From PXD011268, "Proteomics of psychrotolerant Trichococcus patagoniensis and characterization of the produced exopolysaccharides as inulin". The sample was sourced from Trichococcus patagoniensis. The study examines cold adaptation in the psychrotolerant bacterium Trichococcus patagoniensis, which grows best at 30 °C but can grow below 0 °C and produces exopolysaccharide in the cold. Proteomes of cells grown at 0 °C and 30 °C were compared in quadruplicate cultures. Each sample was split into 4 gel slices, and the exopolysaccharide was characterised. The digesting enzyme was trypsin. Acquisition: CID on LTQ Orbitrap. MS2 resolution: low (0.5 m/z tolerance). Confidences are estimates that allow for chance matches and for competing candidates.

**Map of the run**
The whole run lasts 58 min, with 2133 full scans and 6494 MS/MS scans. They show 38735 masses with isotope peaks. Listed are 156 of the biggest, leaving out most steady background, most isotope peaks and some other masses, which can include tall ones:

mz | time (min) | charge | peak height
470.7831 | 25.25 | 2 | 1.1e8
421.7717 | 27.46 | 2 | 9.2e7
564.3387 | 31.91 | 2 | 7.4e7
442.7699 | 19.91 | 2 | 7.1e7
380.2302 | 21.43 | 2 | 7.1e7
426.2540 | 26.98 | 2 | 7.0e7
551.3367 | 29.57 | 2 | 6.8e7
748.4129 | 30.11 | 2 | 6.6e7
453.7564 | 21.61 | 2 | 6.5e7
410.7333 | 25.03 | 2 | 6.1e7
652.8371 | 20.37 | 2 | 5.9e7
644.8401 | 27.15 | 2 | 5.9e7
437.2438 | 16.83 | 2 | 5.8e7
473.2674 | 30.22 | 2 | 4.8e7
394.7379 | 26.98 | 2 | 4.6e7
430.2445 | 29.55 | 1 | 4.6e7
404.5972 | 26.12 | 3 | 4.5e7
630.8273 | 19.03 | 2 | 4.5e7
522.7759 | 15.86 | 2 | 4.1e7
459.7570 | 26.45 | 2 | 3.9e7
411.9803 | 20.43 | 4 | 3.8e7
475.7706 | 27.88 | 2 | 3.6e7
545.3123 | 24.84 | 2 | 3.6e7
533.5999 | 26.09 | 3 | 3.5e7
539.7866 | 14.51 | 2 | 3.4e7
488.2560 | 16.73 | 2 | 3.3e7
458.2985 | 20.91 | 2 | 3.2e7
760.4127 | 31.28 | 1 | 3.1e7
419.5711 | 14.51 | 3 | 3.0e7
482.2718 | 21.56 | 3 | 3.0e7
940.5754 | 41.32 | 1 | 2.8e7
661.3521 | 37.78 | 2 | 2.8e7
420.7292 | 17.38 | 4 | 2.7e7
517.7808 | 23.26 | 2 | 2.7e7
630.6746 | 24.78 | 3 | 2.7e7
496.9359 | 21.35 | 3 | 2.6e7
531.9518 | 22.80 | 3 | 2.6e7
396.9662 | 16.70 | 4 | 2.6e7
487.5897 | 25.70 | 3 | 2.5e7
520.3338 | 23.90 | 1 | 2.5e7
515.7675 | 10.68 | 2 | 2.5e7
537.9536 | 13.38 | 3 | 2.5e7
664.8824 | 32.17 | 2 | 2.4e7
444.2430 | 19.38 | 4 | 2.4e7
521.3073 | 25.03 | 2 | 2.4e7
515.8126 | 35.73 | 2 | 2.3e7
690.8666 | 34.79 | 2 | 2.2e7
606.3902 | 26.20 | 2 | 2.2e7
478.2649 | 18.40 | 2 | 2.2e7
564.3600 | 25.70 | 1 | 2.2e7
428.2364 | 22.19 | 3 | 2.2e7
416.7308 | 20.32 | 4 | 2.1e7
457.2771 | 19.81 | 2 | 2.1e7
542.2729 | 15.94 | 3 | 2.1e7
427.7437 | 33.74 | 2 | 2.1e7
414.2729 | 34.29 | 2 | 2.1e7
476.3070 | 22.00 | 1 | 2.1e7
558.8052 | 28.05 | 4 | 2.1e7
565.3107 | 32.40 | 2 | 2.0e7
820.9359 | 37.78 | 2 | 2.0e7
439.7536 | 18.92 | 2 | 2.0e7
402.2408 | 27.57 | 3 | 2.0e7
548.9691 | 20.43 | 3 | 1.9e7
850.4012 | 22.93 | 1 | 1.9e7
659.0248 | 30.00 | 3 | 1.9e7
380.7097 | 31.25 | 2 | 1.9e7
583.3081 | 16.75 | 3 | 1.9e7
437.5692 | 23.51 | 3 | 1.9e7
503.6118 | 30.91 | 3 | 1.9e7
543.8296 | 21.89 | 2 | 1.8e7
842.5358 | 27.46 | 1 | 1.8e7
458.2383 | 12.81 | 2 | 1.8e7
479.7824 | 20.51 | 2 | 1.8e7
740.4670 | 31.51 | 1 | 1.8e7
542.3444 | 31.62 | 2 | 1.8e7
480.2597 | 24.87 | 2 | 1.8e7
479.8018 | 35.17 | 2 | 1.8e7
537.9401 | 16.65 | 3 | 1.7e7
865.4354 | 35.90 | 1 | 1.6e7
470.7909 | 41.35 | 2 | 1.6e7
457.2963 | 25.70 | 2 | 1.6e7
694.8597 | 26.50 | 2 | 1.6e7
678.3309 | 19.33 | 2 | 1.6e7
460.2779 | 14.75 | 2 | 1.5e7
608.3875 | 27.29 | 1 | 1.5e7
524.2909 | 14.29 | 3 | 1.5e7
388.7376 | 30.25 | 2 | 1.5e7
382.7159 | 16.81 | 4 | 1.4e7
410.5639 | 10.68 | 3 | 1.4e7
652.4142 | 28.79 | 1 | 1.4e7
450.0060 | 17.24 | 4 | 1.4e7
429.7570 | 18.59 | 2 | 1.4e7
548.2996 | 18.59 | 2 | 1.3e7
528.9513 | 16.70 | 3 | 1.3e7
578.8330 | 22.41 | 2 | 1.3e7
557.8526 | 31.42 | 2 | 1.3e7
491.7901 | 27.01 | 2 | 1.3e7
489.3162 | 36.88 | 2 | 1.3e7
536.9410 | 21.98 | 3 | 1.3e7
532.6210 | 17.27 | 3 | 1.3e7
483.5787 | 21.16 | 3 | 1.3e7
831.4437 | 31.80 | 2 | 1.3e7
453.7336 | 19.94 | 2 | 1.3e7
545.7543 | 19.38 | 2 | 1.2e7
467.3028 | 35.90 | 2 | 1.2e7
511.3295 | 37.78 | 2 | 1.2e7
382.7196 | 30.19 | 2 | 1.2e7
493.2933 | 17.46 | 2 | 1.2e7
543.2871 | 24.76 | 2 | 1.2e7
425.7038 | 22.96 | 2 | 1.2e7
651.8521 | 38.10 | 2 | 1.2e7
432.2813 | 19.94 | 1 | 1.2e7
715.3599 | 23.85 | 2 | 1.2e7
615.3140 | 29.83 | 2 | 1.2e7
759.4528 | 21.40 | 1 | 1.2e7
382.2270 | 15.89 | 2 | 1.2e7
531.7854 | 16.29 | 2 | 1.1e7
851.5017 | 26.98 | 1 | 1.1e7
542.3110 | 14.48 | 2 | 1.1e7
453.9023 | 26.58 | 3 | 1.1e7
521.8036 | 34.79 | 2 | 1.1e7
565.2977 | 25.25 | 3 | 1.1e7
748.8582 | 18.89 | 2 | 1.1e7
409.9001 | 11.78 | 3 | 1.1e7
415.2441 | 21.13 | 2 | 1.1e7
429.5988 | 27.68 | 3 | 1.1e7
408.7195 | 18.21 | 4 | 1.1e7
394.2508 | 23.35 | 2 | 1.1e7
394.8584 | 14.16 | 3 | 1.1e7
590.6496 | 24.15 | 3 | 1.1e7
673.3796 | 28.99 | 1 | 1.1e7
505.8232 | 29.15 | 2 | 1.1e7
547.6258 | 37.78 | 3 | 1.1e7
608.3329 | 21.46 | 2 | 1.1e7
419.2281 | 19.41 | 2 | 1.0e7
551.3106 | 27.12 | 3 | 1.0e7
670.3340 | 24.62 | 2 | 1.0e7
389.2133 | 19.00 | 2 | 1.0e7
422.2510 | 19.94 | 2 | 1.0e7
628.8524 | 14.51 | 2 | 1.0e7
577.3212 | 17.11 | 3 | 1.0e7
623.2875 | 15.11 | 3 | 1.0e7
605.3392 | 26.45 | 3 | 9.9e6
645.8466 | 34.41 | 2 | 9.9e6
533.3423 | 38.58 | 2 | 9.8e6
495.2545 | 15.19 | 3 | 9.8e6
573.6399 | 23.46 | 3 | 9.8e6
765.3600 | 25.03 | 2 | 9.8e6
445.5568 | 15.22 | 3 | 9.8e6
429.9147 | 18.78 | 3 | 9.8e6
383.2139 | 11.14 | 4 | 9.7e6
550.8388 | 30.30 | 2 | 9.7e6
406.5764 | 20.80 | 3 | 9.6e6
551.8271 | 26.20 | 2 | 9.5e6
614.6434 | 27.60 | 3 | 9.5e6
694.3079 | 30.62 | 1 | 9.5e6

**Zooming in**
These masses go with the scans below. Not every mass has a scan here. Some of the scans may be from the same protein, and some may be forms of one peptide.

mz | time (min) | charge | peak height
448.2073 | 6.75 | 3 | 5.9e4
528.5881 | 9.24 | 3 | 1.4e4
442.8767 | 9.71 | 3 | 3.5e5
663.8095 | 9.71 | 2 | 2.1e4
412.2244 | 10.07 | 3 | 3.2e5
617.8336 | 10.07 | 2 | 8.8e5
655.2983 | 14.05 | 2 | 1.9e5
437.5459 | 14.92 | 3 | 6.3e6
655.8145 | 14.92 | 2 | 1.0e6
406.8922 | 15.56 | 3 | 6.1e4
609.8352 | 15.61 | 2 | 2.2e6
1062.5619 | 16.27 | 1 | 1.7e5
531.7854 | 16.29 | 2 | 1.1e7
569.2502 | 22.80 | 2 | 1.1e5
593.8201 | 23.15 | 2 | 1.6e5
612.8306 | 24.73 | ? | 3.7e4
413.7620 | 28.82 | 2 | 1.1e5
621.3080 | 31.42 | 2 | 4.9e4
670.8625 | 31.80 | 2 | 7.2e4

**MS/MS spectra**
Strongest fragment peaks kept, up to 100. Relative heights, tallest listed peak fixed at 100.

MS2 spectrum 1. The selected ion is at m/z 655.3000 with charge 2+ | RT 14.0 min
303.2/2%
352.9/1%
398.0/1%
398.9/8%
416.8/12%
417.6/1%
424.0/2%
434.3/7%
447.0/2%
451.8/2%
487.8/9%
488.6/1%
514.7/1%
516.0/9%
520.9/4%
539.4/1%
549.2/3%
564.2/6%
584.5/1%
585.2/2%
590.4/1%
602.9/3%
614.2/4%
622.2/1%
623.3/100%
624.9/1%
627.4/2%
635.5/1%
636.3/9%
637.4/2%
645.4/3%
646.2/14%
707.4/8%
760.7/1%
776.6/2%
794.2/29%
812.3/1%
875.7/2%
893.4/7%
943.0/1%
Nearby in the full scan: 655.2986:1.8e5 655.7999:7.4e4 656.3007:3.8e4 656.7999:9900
Peak labels:
y3 +MKR 434.3
y4 +D 549.2
y5 +S 636.3
y6 +A 707.4
y7 +S 794.2
y8 +V 893.4
y9^2+ +M(ox) 520.9
y10^2+ +S 564.2
b4 416.8
b5 +V 516.0
b6-H2O 585.2
precursor-H2O^2+ 646.2
y5 iso1 637.4
Candidates, best first:
* (pyro)-QASM(ox)VSASDMKR (very strong, 99%)

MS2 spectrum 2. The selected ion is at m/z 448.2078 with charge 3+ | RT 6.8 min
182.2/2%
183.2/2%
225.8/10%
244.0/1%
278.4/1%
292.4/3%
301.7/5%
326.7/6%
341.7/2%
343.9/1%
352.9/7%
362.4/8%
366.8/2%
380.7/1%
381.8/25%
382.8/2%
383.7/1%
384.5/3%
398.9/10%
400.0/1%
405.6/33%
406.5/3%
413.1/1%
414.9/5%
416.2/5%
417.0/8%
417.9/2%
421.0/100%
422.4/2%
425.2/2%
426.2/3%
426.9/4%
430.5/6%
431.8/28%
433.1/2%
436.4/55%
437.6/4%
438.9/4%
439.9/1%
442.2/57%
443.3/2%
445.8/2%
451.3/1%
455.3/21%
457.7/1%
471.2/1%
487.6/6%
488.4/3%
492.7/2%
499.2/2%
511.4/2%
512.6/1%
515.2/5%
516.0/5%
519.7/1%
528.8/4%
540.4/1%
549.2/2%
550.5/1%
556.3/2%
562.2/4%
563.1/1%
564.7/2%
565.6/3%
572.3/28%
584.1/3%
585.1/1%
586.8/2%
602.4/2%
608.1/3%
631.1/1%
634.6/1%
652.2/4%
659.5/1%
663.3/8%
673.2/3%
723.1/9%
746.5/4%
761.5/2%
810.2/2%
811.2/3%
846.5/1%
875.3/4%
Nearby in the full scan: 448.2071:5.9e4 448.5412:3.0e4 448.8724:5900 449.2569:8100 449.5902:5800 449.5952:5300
Peak labels:
y3^2+ +M(ox)KR 225.8
y5 +SD 652.2
y6 +A 723.1
y6^2+ 362.4
y8^2+ +VS 455.3
y9^2+ +M(ox) 528.8
y10^2+ +S 572.3
y10^3+ 381.8
b4-H2O 416.2
b5-H2O 515.2
y7^2+ or y11^3+ 405.6
precursor-H2O^3+ 442.2
Candidates, best first:
* QASM(ox)VSASDM(ox)KR (very strong, 99%)

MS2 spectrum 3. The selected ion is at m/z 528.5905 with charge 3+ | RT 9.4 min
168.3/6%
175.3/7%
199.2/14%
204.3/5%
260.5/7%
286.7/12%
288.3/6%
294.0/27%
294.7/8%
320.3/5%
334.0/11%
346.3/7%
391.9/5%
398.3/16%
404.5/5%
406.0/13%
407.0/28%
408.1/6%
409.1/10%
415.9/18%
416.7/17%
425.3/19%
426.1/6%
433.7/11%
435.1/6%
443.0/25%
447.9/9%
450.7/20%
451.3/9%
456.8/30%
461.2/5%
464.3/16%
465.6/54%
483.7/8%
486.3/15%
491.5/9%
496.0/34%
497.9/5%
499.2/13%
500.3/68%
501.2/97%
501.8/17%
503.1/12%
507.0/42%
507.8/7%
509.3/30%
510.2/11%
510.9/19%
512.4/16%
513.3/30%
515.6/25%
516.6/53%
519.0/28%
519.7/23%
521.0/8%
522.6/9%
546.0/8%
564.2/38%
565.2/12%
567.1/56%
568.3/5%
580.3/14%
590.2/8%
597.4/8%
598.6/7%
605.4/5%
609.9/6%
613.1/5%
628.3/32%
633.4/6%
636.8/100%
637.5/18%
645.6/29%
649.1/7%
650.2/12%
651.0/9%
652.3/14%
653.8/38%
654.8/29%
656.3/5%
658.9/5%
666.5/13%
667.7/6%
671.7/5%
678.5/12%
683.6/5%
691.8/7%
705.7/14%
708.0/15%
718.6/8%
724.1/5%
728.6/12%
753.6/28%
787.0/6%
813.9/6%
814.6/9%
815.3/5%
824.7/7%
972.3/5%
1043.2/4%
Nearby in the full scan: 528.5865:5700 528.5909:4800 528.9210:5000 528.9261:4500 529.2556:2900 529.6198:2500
Peak labels:
y2 +M(ox)K 294.0
y3 +D 409.1
y4 +S 496.0
y5 +A 567.1
y8^2+ +M(ox)VS 450.7
y12^2+ 671.7
y13^2+ +L 728.6
b3 +QLR 398.3
b5 +QA 597.4
b8^2+ +SM(ox)V 465.6
b12^2+ 645.6
b8-H2O^2+ 456.8
b9-H2O^2+ 500.3
b12-H2O^2+ 636.8
precursor-H2O^3+ 522.6
y5 iso1 568.3
Candidates, best first:
* QLRQASM(ox)VSASDM(ox)K (very strong, 99%)

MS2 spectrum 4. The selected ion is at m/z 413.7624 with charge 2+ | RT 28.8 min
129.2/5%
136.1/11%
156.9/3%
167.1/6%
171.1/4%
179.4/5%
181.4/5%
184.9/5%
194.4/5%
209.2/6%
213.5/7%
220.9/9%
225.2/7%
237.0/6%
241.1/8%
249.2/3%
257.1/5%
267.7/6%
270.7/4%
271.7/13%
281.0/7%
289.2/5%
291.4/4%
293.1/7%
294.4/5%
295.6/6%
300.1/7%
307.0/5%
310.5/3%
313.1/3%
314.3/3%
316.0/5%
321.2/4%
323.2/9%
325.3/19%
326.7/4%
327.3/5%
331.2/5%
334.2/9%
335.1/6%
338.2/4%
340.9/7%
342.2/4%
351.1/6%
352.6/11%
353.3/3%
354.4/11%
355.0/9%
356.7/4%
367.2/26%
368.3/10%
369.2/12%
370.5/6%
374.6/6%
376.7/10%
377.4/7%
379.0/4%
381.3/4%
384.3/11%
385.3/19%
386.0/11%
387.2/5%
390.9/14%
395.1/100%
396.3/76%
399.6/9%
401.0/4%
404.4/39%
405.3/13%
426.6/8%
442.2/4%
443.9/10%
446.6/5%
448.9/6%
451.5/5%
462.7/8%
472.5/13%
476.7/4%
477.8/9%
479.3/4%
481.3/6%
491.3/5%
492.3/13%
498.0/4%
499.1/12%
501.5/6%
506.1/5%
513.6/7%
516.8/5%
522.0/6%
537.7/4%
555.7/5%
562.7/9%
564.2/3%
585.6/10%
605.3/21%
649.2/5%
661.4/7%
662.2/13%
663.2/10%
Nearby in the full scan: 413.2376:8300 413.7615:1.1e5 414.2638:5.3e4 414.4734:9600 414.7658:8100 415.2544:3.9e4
Peak labels:
y3 +IPR 385.3
y4 +S 472.5
y5 +L 585.6
b2 +GA 129.2
precursor-H2O^2+ 404.4
Candidates, best first:
* GAILSIPR (strong, 85%)

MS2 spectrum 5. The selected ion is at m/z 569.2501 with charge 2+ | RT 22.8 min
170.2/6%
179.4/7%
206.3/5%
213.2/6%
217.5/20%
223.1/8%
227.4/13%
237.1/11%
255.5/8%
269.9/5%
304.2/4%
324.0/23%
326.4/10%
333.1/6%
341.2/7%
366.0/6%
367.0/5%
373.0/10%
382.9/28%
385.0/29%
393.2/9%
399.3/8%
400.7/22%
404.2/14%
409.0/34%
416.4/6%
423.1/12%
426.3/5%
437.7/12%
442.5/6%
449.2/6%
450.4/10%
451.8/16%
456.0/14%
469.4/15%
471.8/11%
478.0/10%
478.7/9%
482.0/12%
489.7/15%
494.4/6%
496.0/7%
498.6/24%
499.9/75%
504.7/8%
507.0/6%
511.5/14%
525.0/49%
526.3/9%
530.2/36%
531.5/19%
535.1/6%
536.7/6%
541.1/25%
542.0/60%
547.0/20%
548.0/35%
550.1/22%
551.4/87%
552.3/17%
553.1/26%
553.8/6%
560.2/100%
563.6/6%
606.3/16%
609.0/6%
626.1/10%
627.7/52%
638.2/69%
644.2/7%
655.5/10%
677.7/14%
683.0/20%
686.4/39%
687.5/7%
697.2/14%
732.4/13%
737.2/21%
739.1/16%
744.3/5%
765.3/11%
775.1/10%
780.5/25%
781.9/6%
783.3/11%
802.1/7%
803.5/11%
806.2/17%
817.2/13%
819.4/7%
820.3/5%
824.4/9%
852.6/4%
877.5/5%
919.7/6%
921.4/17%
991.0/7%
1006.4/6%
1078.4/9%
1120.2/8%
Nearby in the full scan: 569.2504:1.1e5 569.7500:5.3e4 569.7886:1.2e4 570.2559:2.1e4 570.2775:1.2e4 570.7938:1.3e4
Peak labels:
y3 +DMK 393.2
y5 +AS 551.4
y6 +S 638.2
y7 +V 737.2
y9^2+ +SM 478.0
b3 +(pyro)-QAS 269.9
b5 +MV 499.9
b4-H2O 382.9
b5-H2O 482.0
a4 373.0
precursor-H2O^2+ 560.2
y5 iso1 552.3
Candidates, best first:
* (pyro)-QASMVSASDMK (strong, 90%)

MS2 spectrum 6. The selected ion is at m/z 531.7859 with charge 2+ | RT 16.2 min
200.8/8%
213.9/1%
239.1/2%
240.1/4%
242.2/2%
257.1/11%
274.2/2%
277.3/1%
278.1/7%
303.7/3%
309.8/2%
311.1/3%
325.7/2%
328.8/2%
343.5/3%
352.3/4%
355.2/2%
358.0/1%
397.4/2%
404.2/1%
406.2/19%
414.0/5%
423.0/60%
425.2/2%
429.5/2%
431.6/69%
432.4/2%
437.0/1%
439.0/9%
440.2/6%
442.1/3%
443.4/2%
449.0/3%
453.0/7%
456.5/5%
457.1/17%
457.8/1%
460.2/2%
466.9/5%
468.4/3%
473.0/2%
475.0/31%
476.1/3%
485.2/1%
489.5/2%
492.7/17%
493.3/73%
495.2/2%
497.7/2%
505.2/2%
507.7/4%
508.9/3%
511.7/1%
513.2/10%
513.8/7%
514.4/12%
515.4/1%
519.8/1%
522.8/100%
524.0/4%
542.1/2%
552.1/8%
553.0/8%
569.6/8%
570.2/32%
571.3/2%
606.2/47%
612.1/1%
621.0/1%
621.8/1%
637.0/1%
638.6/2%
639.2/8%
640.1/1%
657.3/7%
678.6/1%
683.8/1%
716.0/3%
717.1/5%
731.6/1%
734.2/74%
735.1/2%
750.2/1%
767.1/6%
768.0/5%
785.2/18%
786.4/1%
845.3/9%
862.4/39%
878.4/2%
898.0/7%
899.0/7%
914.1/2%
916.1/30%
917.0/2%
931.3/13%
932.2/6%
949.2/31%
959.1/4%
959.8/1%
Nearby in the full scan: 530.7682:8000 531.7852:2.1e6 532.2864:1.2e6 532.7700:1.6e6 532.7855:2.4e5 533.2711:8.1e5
Peak labels:
y2 +MK 278.1
y3 +Q 406.2
y4 +S 493.3
y5 +L 606.2
y5^2+ 303.7
y6 +Q 734.2
y7 +Q 862.4
y7^2+ 431.6
y8 +S 949.2
y8^2+ 475.0
b2 +IS 200.8
b4 +QQ 457.1
b5 +L 570.2
b6 +S 657.3
b7 +Q 785.2
y7-NH3 845.3
y8-H2O 931.3
b3-H2O 311.1
b4-H2O 439.0
b5-H2O 552.1
b6-H2O 639.2
precursor-H2O^2+ 522.8
b5 iso1 571.3
y6 iso1 735.1
b7 iso1 786.4
y8-H2O iso1 932.2
Candidates, best first:
* ISQQLSQMK (very strong, 99%)

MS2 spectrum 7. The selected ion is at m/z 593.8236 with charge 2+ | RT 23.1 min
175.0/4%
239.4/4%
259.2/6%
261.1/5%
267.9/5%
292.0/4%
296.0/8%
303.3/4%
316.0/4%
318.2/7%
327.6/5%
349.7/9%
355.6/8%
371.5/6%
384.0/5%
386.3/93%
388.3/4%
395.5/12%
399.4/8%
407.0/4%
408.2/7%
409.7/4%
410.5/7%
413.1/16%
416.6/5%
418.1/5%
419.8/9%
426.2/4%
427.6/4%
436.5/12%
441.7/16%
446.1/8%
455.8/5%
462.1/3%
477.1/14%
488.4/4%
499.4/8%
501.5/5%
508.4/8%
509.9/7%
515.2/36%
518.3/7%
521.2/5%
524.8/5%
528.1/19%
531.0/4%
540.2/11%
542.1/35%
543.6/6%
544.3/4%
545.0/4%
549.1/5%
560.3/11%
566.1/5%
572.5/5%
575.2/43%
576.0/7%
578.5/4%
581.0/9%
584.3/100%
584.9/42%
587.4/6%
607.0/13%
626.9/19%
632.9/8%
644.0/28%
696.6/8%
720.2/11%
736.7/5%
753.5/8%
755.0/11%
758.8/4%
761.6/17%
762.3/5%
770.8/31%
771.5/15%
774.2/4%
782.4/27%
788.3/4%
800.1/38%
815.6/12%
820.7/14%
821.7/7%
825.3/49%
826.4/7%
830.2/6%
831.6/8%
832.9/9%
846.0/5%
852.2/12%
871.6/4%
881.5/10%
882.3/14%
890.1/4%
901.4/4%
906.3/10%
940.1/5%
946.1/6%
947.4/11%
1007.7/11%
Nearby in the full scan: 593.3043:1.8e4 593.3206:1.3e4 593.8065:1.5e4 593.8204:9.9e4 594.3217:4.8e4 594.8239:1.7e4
Peak labels: none made
Candidates, best first: no peptide assigned

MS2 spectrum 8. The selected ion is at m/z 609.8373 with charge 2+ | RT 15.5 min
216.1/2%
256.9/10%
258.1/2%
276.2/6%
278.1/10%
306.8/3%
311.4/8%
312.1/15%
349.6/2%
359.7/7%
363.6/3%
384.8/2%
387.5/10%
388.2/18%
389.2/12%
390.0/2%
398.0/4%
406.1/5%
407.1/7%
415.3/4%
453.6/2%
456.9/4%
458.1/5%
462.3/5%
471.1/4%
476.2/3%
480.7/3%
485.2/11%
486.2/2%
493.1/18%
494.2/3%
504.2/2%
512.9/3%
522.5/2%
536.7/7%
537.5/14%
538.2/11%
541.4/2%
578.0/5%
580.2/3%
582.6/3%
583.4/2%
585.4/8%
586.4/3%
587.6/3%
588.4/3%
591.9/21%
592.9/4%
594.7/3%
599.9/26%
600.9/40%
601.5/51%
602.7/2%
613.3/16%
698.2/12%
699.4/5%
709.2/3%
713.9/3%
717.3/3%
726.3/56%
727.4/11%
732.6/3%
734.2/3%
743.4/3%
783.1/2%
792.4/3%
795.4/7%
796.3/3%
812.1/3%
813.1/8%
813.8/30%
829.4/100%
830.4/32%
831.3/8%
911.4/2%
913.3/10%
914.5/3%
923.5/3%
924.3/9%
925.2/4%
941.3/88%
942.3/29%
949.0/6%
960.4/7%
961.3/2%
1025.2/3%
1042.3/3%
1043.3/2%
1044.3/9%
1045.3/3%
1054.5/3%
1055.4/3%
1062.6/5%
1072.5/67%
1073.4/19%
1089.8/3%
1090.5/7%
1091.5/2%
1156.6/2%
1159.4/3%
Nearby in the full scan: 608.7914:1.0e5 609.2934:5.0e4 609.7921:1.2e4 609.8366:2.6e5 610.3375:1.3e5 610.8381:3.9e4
Against scan 6, the neutral mass is about 156.10 Da heavier. Recurring here: that scan's y2, y3, y4 and y6. Shifted by that mass: scan 6's b4 to 613.3 (b5 here), b5 to 726.3 (b6 here), b7 to 941.3 (b8 here).
Peak labels:
y2 +MK 278.1
y3 +Q 406.1
y4 +S 493.1
y6 +QL 734.2
y9 +ISQ 1062.6
b4 485.2
b5 +Q 613.3
b6 +L 726.3
b8 +SQ 941.3
b9 +M 1072.5
y4-NH3 476.2
y6-NH3 717.3
b7-H2O 795.4
b8-H2O 923.5
b9-H2O 1054.5
b9-NH3 1055.4
precursor-H2O^2+ 600.9
b4 iso1 486.2
y4 iso1 494.2
b6 iso1 727.4
b8 iso1 942.3
b9 iso1 1073.4
Candidates, best first:
* RISQQLSQMK (very strong, 99%)

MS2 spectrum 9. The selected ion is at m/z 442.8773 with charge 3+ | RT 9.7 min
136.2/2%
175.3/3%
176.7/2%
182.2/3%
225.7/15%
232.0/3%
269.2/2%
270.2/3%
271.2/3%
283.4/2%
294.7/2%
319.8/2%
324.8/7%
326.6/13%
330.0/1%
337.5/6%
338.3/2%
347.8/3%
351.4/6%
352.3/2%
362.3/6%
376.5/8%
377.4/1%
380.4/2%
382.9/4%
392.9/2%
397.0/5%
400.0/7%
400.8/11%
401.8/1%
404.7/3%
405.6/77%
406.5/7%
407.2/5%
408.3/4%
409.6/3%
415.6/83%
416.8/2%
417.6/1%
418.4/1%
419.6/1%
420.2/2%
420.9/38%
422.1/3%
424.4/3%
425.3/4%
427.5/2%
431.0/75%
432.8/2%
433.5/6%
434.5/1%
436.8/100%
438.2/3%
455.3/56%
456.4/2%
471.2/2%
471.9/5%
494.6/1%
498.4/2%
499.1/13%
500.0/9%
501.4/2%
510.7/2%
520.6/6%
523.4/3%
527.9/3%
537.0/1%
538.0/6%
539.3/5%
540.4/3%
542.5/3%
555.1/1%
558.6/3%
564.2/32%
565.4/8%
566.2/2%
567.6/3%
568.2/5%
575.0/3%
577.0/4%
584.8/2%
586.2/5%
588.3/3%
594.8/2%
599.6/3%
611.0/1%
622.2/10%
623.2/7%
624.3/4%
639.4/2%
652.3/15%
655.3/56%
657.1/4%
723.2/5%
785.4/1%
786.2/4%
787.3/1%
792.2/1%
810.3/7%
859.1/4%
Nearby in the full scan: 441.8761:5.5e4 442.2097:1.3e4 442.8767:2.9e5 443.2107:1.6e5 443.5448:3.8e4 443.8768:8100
Against scan 2, this peptide measures about 15.99 Da lighter. Shared peaks include scan 2's y3^2+, y5, y6 and y8^2+. Shifted by that mass, divided by the ion's charge: that scan's y10^2+ to 564.2.
Peak labels:
y3^2+ +M(ox)KR 225.7
y5 +SD 652.3
y5^2+ 326.6
y6 +A 723.2
y7^2+ +S 405.6
y8^2+ +V 455.3
y10^2+ +SM 564.2
b5-H2O 499.1
precursor-H2O^3+ 436.8
Candidates, best first:
* QASMVSASDM(ox)KR (very strong, 99%)

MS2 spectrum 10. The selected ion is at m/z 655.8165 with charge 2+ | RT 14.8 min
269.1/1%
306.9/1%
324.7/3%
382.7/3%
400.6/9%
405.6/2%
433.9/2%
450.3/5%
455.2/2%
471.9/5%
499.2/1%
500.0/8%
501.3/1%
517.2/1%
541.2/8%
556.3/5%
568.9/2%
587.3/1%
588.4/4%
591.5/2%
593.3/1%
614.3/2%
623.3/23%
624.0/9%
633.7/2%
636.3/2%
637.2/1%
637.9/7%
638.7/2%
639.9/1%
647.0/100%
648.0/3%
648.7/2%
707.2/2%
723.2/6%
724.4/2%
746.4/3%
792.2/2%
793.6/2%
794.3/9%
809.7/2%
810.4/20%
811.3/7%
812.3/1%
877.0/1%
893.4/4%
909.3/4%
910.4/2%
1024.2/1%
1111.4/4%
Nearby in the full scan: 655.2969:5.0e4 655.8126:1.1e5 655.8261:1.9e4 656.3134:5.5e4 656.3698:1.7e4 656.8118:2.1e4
Compared with scan 1, the neutral mass is about 1.03 Da heavier. Recurring here: scan 1's y5, y7 and y8.
Peak labels:
y5 636.3
y7 +SA 794.3
y8 +V 893.4
y10 +SM 1111.4
y10^2+ 556.3
b5-NH3 500.0
precursor-H2O^2+ 647.0
Candidates, best first:
* QASMVSASDMKR (very strong, 99%)

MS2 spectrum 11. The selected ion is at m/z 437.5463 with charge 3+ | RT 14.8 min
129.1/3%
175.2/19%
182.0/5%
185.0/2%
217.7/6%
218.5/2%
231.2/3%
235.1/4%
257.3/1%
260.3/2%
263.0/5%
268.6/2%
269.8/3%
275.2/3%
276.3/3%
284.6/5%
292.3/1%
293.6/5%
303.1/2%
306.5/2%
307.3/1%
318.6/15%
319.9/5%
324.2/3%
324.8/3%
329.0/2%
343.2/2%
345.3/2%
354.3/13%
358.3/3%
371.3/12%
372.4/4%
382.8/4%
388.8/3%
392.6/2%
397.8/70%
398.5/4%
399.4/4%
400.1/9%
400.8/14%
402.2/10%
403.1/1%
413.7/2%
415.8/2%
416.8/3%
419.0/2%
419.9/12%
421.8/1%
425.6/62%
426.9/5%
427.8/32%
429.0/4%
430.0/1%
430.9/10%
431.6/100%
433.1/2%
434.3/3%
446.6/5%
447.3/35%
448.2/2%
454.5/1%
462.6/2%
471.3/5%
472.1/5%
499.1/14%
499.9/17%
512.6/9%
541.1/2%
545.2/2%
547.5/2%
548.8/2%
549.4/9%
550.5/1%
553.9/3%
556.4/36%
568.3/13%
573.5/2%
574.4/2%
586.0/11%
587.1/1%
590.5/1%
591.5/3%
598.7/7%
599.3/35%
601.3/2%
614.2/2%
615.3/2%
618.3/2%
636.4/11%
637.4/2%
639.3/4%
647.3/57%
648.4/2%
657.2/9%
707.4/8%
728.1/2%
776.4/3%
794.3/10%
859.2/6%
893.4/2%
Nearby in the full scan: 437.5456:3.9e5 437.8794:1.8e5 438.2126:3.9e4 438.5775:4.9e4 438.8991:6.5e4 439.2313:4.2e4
Same neutral mass as scan 10, in a different charge state and at about the same time. Shared peaks include that scan's y5, y7 and y10^2+.
Peak labels:
y1 +R 175.2
y3 +MK 434.3
y4 +D 549.4
y5 +S 636.4
y5^2+ 318.6
y6 +A 707.4
y6^2+ 354.3
y7 +S 794.3
y7^2+ 397.8
y8^2+ +V 447.3
y9^2+ +M 512.6
y10^2+ +S 556.4
y10^3+ 371.3
y5-H2O 618.3
b4-H2O 400.1
b7-H2O 657.2
precursor-H2O^3+ 431.6
y4 iso1 550.5
y5 iso1 637.4
Candidates, best first:
* QASMVSASDMKR (very strong, 99%)

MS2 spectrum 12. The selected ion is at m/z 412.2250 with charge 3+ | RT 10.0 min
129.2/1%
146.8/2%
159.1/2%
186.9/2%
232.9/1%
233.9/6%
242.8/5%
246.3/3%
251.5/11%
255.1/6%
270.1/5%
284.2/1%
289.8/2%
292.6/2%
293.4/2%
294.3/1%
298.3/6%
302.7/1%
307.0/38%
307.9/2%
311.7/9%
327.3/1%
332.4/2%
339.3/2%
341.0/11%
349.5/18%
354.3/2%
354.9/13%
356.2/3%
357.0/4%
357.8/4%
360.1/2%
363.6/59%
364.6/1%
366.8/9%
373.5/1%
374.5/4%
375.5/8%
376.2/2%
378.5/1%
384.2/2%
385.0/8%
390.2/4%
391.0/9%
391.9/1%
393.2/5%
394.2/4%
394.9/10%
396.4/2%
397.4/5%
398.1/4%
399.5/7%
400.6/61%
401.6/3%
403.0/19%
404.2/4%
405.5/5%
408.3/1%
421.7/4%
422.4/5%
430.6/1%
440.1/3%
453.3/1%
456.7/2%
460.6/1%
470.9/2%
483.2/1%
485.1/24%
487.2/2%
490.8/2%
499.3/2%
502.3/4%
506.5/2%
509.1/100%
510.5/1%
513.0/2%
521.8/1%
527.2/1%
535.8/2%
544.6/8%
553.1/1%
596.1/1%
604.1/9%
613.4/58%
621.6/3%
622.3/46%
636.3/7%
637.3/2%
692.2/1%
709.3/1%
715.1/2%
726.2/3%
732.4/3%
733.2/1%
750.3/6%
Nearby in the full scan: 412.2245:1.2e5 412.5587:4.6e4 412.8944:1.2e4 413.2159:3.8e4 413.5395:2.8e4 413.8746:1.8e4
Against scan 8, this peptide measures about 15.99 Da heavier. Shared peaks include scan 8's b4, b5 and b6. Moved by the same mass: scan 8's y4 to 509.1, y6 to 750.3.
Peak labels:
y4 509.1
y5 +L 622.3
y5^2+ 311.7
y6 +Q 750.3
y6^2+ 375.5
b2 +RI 270.1
b3 +S 357.0
b4 +Q 485.1
b5 +Q 613.4
b5^2+ 307.0
b6 +L 726.2
b6^2+ 363.6
y6-H2O^2+ 366.8
Candidates, best first:
* RISQQLSQM(ox)K (very strong, 99%)

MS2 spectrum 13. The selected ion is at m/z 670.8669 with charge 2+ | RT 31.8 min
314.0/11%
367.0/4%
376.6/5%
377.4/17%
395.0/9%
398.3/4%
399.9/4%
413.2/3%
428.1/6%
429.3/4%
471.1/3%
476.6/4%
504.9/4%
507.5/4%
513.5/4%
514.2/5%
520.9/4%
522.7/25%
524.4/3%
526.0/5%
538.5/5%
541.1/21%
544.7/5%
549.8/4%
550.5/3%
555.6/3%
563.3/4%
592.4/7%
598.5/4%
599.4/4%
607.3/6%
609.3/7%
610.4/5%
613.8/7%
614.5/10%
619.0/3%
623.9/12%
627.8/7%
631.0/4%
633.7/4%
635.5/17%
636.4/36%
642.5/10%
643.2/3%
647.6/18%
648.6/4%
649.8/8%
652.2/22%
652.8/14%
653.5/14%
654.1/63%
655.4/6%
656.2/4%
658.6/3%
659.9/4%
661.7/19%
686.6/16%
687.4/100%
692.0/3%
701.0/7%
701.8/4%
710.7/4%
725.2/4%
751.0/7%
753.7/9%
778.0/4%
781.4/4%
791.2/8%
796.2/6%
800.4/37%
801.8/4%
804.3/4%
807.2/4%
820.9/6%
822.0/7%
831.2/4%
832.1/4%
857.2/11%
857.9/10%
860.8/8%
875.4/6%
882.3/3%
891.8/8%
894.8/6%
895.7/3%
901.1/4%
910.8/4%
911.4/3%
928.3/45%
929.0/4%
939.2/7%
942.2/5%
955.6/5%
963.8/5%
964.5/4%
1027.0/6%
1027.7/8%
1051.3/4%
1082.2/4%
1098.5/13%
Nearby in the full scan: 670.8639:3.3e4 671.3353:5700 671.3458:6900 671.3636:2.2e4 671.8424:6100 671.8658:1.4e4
Peak labels:
y6 687.4
y7 +I 800.4
y8 +Q 928.3
y9 +V 1027.7
y10 +A 1098.5
b3 +ELA 314.0
b4 +V 413.2
b5 +Q 541.1
b6 +I 654.1
b9 +PNV 964.5
b4-H2O 395.0
b6-H2O 636.4
precursor-H2O^2+ 661.7
Candidates, best first:
* ELAVQIPNVSDR (very strong, 99%)

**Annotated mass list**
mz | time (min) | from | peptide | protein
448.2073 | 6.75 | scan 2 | QASM(ox)VSASDM(ox)KR | rpmI
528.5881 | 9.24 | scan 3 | QLRQASM(ox)VSASDM(ox)K | rpmI
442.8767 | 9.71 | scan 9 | QASMVSASDM(ox)KR | rpmI
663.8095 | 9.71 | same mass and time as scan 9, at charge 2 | QASMVSASDM(ox)KR | rpmI
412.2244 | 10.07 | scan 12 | RISQQLSQM(ox)K | rpmI
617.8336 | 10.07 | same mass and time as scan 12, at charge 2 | RISQQLSQM(ox)K | rpmI
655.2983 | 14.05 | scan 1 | (pyro)-QASM(ox)VSASDMKR | rpmI
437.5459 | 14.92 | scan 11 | QASMVSASDMKR | rpmI
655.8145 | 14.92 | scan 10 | QASMVSASDMKR | rpmI
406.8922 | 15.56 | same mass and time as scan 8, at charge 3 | RISQQLSQMK | rpmI
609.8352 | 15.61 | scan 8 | RISQQLSQMK | rpmI
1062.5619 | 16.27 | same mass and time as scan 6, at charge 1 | ISQQLSQMK | rpmI
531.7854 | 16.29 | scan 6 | ISQQLSQMK | rpmI
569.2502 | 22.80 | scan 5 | (pyro)-QASMVSASDMK | rpmI
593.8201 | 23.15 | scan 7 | not assigned | -
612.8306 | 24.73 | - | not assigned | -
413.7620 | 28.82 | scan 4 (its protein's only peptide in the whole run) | GAILSIPR | Amino acid ABC transporter membrane protein (PAAT family) (A0A2T5IGS0) (rests on one peptide)
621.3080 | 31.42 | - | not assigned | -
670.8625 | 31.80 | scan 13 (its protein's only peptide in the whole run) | ELAVQIPNVSDR | HxlR family transcriptional regulator (A0A2T5IKL3) (rests on one peptide)

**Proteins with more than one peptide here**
- Scans 1, 2, 3, 5, 6, 8, 9, 10, 11 and 12: 5 peptides of Large ribosomal subunit protein bL35 (rpmI, A0A2T5IR04). These scans cover residues 43-66 of its 66 residues.